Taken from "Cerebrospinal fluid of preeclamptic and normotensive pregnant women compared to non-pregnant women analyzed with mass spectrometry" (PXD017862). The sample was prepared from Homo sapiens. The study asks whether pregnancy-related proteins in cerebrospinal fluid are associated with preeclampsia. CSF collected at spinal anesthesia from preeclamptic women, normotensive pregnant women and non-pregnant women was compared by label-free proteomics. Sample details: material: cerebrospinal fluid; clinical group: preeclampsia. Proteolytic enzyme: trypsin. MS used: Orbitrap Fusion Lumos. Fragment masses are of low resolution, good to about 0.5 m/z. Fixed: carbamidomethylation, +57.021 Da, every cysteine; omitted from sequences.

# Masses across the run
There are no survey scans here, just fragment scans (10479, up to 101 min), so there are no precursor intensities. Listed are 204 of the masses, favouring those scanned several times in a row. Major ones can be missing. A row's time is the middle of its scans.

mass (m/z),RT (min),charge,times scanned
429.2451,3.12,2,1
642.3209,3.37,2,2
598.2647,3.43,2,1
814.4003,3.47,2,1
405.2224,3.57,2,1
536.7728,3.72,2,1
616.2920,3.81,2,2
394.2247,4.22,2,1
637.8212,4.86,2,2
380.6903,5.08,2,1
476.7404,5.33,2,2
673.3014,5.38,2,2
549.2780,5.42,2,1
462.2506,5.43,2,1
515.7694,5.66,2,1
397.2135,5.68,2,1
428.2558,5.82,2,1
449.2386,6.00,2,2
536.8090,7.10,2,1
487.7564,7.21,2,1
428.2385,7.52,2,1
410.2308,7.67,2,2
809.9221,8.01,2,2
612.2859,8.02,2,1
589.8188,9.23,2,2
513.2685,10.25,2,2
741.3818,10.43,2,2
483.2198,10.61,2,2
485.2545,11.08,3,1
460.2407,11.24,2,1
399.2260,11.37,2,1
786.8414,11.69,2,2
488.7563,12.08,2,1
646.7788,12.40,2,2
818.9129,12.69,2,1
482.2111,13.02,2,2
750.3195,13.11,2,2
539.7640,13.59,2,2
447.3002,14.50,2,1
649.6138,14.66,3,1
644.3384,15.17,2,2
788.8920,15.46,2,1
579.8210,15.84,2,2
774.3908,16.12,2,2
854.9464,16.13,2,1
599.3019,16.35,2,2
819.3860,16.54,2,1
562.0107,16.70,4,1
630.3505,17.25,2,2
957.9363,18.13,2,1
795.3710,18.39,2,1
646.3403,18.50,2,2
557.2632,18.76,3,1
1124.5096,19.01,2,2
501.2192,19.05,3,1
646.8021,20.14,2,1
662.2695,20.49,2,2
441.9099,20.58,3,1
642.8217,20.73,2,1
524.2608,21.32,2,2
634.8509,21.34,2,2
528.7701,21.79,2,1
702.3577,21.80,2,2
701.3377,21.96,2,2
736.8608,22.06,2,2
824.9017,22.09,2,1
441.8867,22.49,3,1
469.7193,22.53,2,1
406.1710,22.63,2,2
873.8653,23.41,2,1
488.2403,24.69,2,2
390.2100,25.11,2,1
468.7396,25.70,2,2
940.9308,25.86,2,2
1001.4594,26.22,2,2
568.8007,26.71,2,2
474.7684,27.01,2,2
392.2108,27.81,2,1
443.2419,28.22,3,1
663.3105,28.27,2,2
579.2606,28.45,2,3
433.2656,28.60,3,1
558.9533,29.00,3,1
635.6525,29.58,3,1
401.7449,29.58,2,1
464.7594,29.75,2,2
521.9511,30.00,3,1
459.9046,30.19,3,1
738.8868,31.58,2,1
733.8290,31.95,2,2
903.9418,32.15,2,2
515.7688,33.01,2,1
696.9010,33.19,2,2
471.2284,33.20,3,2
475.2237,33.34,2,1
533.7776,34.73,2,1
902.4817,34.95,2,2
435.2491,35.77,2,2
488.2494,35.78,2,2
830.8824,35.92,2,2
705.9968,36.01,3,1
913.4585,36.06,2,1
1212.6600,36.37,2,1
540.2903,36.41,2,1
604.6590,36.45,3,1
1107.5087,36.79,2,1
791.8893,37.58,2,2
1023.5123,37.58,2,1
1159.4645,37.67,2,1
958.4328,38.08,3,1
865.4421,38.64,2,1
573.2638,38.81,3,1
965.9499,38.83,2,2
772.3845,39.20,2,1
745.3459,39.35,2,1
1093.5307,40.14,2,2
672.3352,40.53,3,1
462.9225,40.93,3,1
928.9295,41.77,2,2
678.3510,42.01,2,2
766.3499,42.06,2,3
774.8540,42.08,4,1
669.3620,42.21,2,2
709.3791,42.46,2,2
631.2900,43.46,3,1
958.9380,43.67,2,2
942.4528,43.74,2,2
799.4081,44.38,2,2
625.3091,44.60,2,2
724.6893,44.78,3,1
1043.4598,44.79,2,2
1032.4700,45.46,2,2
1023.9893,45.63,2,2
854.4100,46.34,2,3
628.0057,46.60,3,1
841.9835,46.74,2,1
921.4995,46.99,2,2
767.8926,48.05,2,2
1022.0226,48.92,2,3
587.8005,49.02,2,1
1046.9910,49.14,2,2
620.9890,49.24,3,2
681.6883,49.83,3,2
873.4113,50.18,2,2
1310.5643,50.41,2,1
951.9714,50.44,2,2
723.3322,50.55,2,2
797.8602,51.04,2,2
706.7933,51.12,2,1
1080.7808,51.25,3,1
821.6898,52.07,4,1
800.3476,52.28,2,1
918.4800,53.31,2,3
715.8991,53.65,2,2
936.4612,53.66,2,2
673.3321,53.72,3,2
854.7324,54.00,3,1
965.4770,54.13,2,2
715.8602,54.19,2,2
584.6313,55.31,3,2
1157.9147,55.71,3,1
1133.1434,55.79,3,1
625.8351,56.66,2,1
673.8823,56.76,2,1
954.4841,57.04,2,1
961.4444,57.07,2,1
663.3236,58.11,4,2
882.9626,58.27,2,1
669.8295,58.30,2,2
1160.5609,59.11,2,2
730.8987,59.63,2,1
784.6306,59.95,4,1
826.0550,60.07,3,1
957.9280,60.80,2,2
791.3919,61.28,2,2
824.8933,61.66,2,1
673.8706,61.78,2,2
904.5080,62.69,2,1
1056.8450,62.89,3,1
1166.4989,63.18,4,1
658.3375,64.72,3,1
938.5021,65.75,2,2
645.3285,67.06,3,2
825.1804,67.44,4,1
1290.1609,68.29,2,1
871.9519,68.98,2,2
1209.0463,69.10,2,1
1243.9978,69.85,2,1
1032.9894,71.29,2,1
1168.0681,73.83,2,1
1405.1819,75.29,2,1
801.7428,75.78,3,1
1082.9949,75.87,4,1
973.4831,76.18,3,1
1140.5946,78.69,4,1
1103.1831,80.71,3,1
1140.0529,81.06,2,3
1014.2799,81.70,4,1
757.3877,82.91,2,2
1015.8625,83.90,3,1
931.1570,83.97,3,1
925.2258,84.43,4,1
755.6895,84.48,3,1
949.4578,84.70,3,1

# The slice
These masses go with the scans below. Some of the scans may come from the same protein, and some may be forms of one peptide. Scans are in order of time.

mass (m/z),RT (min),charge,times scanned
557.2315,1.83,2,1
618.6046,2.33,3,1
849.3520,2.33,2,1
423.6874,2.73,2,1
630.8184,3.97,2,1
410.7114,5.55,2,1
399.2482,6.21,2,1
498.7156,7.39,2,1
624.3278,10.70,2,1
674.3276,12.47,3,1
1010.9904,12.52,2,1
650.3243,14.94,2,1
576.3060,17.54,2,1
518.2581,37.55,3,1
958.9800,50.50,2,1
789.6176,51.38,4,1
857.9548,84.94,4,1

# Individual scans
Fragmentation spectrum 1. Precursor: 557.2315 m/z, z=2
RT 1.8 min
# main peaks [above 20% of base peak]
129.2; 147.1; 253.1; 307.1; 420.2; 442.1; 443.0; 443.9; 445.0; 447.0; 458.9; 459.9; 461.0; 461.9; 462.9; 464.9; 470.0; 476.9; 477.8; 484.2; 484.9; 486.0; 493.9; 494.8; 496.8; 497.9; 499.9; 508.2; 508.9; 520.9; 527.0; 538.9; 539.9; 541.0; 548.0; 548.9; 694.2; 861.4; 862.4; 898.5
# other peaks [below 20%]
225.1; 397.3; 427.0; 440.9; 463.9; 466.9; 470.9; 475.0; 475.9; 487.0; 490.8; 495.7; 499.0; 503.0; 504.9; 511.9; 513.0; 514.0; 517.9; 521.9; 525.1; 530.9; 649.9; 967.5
Assignments: 129.2 -> y1-H2O | 147.1 -> y1 | 225.1 -> a2 | 253.1 -> b2 | 307.1 -> y2 | 420.2 -> y3 | 470.0 -> b4 | 499.9 -> y8++ | 548.0 -> precursor-H2O++ | 694.2 -> b6 | 861.4 -> y7 | 862.4 -> y7 isotope | 967.5 -> b8
Ranked matches: {"DHGCSHICK": "very strong"}

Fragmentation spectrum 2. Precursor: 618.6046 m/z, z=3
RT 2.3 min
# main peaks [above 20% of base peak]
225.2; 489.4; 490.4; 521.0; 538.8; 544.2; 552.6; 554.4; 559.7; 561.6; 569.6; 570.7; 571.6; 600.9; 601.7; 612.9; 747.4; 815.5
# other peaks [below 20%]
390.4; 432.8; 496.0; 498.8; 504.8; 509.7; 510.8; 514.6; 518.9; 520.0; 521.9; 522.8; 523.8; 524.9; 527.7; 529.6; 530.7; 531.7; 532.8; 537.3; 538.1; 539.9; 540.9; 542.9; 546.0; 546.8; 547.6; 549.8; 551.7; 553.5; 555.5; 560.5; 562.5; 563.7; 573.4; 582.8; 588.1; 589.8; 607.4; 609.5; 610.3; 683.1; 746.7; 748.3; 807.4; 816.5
Assignments: 225.2 -> b2 | 390.4 -> y3 | 432.8 -> b8++ | 489.4 -> y4 | 496.0 -> y8++ | 554.4 -> b10++ | 815.5 -> y14++
Ranked matches: {"SHHQDGSDNEEEVSKR": "very strong"}

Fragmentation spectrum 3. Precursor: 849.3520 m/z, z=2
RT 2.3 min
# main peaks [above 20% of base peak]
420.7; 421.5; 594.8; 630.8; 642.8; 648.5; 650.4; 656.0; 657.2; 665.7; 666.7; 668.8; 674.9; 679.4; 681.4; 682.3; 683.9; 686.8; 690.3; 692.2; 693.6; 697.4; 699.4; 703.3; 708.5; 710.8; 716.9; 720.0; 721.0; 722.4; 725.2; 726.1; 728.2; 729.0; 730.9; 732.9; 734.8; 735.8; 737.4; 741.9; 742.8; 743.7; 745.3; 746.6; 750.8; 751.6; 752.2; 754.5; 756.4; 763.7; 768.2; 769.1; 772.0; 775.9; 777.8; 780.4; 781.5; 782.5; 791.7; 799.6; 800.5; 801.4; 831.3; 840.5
Assignments: 840.5 -> precursor-H2O++
Ranked matches: {"SHHQDGSDNEEEVSK": "strong"}

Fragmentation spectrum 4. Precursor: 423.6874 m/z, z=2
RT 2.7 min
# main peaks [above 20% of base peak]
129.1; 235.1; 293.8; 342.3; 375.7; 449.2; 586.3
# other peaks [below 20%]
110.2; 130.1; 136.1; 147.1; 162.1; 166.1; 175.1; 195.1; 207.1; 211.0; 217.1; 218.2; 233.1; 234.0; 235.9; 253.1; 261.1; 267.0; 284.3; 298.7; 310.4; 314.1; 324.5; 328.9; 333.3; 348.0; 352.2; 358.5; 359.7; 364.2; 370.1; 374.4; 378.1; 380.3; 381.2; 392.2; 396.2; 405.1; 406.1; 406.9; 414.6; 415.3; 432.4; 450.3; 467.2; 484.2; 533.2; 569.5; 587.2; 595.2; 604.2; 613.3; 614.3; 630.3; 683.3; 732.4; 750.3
Assignments: 110.2 -> imm(H) | 175.1 -> y1 | 233.1 -> a2 | 261.1 -> b2 | 293.8 -> y5++ | 342.3 -> y6++ | 380.3 -> b3-H2O | 392.2 -> y3 | 414.6 -> precursor-H2O++ | 449.2 -> y4 | 450.3 -> y4 isotope | 484.2 -> a5 | 586.3 -> y5 | 587.2 -> y5 isotope | 683.3 -> y6
Ranked matches: {"YPHGGCR": "very strong"}

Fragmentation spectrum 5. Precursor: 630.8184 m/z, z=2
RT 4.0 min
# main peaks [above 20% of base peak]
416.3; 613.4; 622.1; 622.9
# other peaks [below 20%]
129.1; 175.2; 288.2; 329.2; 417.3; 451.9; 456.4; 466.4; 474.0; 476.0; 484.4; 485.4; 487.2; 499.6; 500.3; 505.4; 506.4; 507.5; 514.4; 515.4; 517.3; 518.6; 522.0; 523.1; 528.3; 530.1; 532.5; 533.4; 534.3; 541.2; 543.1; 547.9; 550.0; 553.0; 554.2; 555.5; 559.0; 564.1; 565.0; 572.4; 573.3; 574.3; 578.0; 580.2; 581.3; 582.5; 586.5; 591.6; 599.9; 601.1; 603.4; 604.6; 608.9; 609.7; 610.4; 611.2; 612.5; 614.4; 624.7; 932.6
Assignments: 129.1 -> a1 | 175.2 -> y1 | 288.2 -> y2 | 329.2 -> b3 | 528.3 -> y4-H2O | 541.2 -> b5-H2O | 553.0 -> y9++ | 622.1 -> precursor-H2O++ | 932.6 -> y7
Ranked matches: {"RGDETREEIR": "very strong"}

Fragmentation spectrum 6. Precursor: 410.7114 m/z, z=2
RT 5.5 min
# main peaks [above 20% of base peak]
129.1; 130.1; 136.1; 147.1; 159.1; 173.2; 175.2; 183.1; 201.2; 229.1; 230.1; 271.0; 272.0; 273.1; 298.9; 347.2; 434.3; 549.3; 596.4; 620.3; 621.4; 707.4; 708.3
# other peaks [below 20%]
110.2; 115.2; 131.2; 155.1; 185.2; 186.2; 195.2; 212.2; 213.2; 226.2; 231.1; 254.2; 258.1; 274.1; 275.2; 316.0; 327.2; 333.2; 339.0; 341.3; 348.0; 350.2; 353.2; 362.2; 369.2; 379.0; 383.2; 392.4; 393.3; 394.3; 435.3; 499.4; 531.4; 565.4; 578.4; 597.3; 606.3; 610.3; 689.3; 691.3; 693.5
Assignments: 173.2 -> a2 | 175.2 -> y1 | 183.1 -> b2-H2O | 201.2 -> b2 | 254.2 -> b3-H2O | 333.2 -> y3 | 369.2 -> b4-H2O | 434.3 -> y4 | 435.3 -> y4 isotope | 549.3 -> y5 | 620.3 -> y6 | 621.4 -> y6 isotope | 707.4 -> y7 | 708.3 -> y7 isotope
Ranked matches: {"LSADTASR": "very strong"}

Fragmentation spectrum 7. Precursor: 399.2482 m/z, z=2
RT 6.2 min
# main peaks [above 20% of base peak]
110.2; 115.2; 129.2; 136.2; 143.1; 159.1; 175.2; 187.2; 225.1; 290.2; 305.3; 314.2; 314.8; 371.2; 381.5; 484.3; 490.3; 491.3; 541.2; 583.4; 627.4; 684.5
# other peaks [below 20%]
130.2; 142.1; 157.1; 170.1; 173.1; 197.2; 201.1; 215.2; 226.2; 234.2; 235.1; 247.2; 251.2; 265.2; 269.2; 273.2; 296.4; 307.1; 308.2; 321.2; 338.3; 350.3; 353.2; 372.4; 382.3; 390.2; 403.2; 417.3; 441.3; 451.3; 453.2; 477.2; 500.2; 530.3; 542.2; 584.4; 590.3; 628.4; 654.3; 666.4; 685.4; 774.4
Assignments: 110.2 -> imm(H) | 187.2 -> a2 | 197.2 -> b2-H2O | 215.2 -> b2 | 234.2 -> y2 | 296.4 -> b3-H2O | 314.2 -> b3 | 353.2 -> y3-H2O | 371.2 -> y3 | 390.2 -> precursor-H2O++ | 484.3 -> y4 | 583.4 -> y5 | 584.4 -> y5 isotope | 666.4 -> y6-H2O | 684.5 -> y6 | 685.4 -> y6 isotope
Ranked matches: {"ITVIHSK": "very strong"}

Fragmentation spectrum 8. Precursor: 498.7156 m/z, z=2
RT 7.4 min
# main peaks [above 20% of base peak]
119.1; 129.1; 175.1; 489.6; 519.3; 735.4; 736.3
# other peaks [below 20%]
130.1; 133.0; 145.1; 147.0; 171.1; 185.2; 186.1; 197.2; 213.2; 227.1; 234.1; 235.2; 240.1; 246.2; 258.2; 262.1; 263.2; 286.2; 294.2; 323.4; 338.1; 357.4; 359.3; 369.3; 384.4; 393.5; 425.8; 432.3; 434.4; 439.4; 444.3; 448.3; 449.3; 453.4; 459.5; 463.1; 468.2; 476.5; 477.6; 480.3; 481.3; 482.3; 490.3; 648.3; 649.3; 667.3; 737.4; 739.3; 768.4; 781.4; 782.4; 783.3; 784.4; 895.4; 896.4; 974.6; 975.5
Assignments: 175.1 -> y1 | 234.1 -> a2 | 246.2 -> y2 | 262.1 -> b2 | 359.3 -> y3 | 448.3 -> y7++ | 489.6 -> precursor-H2O++ | 519.3 -> y4 | 648.3 -> y5 | 649.3 -> y5 isotope | 735.4 -> y6 | 736.3 -> y6 isotope | 895.4 -> y7
Ranked matches: {"TCSECLAR": "very strong"}

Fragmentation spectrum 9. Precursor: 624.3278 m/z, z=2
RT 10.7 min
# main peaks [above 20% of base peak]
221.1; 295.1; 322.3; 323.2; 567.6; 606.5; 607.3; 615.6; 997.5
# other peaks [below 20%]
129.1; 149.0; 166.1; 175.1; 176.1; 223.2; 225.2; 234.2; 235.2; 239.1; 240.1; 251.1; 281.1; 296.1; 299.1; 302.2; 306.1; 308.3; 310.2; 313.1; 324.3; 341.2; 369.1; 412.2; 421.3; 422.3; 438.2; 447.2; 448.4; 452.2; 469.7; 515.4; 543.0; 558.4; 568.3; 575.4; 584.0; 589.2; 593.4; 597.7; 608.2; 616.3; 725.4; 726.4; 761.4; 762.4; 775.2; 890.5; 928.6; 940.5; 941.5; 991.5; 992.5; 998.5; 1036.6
Assignments: 175.1 -> y1 | 223.2 -> a2 | 251.1 -> b2 | 308.3 -> b3 | 452.2 -> b5 | 515.4 -> y4 | 568.3 -> y11++ | 615.6 -> precursor-H2O++ | 725.4 -> y6 | 726.4 -> y6 isotope | 997.5 -> y10 | 998.5 -> y10 isotope
Ranked matches: {"LHGGSAPLPQDR": "very strong"}

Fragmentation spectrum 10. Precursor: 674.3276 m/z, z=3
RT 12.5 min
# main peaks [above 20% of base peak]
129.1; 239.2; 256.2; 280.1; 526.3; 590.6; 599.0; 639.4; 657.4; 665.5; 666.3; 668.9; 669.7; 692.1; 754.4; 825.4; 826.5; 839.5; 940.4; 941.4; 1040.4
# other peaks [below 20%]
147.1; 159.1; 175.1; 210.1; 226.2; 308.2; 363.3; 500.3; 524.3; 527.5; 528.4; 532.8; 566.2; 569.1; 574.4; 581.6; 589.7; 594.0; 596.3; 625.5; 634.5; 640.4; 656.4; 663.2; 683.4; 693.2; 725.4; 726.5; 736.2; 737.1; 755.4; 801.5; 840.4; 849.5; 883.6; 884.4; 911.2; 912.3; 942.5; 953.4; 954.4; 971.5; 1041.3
Assignments: 175.1 -> y1 | 239.2 -> b2-NH3 | 256.2 -> b2 | 363.3 -> y3 or b6++ | 526.3 -> y4 | 596.3 -> b5 | 599.0 -> b10++ | 634.5 -> b11++ | 639.4 -> y5 | 640.4 -> y5 isotope | 692.1 -> b12++ | 725.4 -> b6 | 754.4 -> y6 | 755.4 -> y6 isotope | 825.4 -> y7 | 826.5 -> y7 isotope | 839.5 -> b7 | 840.4 -> b7 isotope | 883.6 -> y15++ | 940.4 -> y8 | 941.4 -> y8 isotope | 953.4 -> b8
Ranked matches: {"VRPNEENNKDADLYTSR": "very strong"}

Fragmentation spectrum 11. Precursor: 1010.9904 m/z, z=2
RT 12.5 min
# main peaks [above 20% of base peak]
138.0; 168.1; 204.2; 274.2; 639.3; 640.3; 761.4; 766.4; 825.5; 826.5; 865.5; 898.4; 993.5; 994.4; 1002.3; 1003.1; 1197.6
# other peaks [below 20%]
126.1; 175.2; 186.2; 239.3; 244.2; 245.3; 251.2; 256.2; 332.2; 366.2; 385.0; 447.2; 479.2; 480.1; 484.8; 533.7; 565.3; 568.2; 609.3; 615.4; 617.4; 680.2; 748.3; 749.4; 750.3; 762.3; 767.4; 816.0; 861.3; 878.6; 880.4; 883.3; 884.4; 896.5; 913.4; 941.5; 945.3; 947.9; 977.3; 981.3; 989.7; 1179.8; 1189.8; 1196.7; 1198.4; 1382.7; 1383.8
The same neutral mass as scan 10, at another charge and at about the same time. Recurring here: that scan's b2, y1, y5 and y7.
Assignments: 175.2 -> y1 | 239.3 -> b2-NH3 | 244.2 -> y2-H2O | 256.2 -> b2 | 568.2 -> a5 | 639.3 -> y5 | 640.3 -> y5 isotope | 825.5 -> y7 | 826.5 -> y7 isotope | 880.4 -> b15++ | 1002.3 -> precursor-H2O++ | 1196.7 -> b10 | 1382.7 -> b12 | 1383.8 -> b12 isotope
Ranked matches: {"VRPNEENNKDADLYTSR": "strong"}

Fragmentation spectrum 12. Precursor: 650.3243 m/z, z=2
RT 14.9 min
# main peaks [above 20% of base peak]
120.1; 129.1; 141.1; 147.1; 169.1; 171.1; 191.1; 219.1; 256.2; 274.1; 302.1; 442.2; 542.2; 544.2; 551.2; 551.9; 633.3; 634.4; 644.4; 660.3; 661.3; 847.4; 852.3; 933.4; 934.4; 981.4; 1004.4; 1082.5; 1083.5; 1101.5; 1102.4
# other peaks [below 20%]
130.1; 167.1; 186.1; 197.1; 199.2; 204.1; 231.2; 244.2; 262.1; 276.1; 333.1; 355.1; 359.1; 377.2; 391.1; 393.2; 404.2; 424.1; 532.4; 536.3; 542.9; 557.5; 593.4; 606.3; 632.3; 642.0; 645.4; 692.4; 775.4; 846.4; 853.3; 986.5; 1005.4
Assignments: 129.1 -> y1-H2O | 147.1 -> y1 | 171.1 -> a2 | 199.2 -> b2 | 276.1 -> y2 | 377.2 -> y3 | 551.2 -> y11++ | 660.3 -> y6 | 661.3 -> y6 isotope | 775.4 -> y7 | 846.4 -> y8 | 933.4 -> y9 | 934.4 -> y9 isotope | 1004.4 -> y10 | 1005.4 -> y10 isotope | 1101.5 -> y11 | 1102.4 -> y11 isotope
Ranked matches: {"VVPASADPADTEK": "very strong"}

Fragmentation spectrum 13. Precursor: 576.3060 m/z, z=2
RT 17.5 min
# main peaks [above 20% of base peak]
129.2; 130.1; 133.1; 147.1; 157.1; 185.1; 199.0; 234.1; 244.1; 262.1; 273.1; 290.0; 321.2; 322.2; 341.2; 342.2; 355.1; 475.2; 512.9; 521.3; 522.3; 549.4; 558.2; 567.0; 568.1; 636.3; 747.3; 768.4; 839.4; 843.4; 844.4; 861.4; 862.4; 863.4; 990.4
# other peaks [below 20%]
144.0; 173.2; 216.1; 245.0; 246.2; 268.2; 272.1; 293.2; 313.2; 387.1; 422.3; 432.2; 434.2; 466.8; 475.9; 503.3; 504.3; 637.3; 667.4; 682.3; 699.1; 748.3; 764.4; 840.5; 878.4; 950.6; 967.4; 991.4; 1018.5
Assignments: 129.2 -> y1-H2O | 147.1 -> y1 | 157.1 -> a2 | 185.1 -> b2 | 293.2 -> y2-NH3 | 313.2 -> b3 | 567.0 -> precursor-H2O++ | 667.4 -> y6 | 768.4 -> y7 | 839.4 -> y8 | 840.5 -> y8 isotope | 967.4 -> y9
Ranked matches: {"ALQATVGNSYK": "strong"}

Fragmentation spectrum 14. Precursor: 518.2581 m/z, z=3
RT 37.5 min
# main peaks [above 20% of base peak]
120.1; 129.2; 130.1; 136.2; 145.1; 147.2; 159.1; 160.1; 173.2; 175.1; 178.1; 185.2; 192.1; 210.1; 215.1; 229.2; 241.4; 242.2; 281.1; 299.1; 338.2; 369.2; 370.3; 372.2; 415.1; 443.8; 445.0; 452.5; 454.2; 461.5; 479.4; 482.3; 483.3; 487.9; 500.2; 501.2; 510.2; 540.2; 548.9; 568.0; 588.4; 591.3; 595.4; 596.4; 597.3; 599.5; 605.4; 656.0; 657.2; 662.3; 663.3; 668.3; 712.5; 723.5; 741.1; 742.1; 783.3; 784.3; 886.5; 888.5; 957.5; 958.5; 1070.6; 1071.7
Assignments: no assignments
Ranked matches: unidentified

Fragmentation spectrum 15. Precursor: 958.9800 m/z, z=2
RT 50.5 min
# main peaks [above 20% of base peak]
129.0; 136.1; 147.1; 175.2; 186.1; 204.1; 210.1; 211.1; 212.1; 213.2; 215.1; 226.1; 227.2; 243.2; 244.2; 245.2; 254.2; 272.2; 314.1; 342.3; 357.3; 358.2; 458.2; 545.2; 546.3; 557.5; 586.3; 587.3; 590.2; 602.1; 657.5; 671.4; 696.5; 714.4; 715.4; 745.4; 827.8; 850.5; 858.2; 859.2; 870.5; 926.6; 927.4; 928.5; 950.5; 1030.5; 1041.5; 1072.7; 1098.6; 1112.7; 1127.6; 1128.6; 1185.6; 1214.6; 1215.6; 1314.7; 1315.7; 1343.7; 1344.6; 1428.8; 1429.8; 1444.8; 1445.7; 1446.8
Assignments: 129.0 -> a1 or y1-H2O | 147.1 -> y1 | 226.1 -> y2-H2O | 244.2 -> y2 | 342.3 -> b3 | 358.2 -> y3 | 586.3 -> b5-NH3 | 714.4 -> b6-H2O | 1128.6 -> y9 | 1185.6 -> y10 | 1314.7 -> y11 | 1315.7 -> y11 isotope | 1428.8 -> y12 | 1445.7 -> b12 | 1446.8 -> b12 isotope
Ranked matches: {"RKGFNEGLWEIDNNPK": "very strong"}

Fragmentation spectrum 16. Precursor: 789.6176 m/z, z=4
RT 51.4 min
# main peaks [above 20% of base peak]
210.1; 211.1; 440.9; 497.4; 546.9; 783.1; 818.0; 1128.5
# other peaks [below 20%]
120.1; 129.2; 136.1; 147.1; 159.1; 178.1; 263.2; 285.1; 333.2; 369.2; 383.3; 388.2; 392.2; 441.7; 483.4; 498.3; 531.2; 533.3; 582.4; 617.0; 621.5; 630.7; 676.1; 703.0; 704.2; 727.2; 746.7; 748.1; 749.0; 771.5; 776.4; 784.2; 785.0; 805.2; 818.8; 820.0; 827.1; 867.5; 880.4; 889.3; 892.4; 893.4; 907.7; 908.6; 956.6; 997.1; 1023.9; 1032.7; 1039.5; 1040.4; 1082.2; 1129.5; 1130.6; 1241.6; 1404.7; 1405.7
Assignments: 120.1 -> imm(F) | 136.1 -> imm(Y) | 147.1 -> y1 | 159.1 -> imm(W) | 285.1 -> b2 | 333.2 -> y2 | 383.3 -> b6++ | 440.9 -> b7++ | 497.4 -> b8++ | 531.2 -> b4 | 533.3 -> y4 | 546.9 -> b9++ | 582.4 -> b10++ | 621.5 -> y11++ | 703.0 -> y12++ | 748.1 -> b13++ | 776.4 -> b14++ | 818.0 -> b15-H2O++ | 827.1 -> b15++ | 867.5 -> b16-H2O++ or y7-H2O | 880.4 -> b7 | 889.3 -> y16++ | 956.6 -> y8 | 997.1 -> y18++ | 1032.7 -> y19++ | 1082.2 -> y20++ | 1128.5 -> y10 | 1129.5 -> y10 isotope | 1241.6 -> y11 | 1404.7 -> y12 | 1405.7 -> y12 isotope
Ranked matches: {"HFDMPHDIVASEDGTVYIGDAHTNTVWK": "very strong"}

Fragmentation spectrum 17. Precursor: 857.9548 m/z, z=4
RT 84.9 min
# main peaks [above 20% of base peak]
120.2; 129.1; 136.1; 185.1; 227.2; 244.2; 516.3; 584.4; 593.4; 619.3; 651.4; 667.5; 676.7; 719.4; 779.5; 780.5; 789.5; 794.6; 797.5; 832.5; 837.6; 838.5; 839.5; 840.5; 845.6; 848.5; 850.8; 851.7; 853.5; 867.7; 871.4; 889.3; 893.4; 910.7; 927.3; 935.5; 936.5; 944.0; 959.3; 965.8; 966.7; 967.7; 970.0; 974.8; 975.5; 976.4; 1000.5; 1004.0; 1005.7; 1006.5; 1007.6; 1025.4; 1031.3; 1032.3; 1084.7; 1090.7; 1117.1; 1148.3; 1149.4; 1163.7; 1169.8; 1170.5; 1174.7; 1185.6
Assignments: 120.2 -> imm(F) | 129.1 -> y1-H2O | 136.1 -> imm(Y) | 619.3 -> y6 | 779.5 -> b6 | 789.5 -> y8 | 853.5 -> precursor-H2O++++ | 959.3 -> b17++ | 974.8 -> y10 | 1163.7 -> y22++ | 1185.6 -> y12
Ranked matches: {"FVYQQIGLGPIEEDTILVIDPNNAAVLQSSGK": "weak"}

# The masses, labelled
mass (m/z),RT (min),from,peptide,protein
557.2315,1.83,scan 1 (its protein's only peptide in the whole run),DHGCSHICK,SCUBE2 (rests on one peptide)
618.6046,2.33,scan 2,SHHQDGSDNEEEVSKR,PENK
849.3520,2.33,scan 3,SHHQDGSDNEEEVSK,PENK
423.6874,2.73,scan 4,YPHGGCR,MEGF8
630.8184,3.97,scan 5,RGDETREEIR,PSG9
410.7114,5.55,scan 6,LSADTASR,MEGF8
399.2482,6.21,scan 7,ITVIHSK,FSTL4
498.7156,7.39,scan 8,TCSECLAR,MEGF8
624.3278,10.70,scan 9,LHGGSAPLPQDR,SORL1
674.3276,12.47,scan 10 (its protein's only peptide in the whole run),VRPNEENNKDADLYTSR,BDNF (rests on one peptide)
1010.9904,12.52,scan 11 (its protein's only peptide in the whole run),VRPNEENNKDADLYTSR,BDNF (rests on one peptide)
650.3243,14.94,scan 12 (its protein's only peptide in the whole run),VVPASADPADTEK,TIMP4 (rests on one peptide)
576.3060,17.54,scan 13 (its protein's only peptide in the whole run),ALQATVGNSYK,LAMP1 (rests on one peptide)
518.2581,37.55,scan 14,unknown,-
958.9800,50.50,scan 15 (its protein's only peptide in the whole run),RKGFNEGLWEIDNNPK,PSIP1 (rests on one peptide)
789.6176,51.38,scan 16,HFDMPHDIVASEDGTVYIGDAHTNTVWK,PAM
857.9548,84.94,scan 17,FVYQQIGLGPIEEDTILVIDPNNAAVLQSSGK (uncertain),"PAM, if the peptide is right"

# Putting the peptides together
- Scans 2 and 3: 2 peptides of Proenkephalin-A (PENK, P01210). These scans cover residues 170-185 of its 267 residues.
- Scans 4, 6 and 8: 3 peptides of Multiple epidermal growth factor-like domains protein 8 (MEGF8, Q7Z7M0). These scans cover residues 985-991, 1499-1506 and 1930-1937 of its 2845 residues.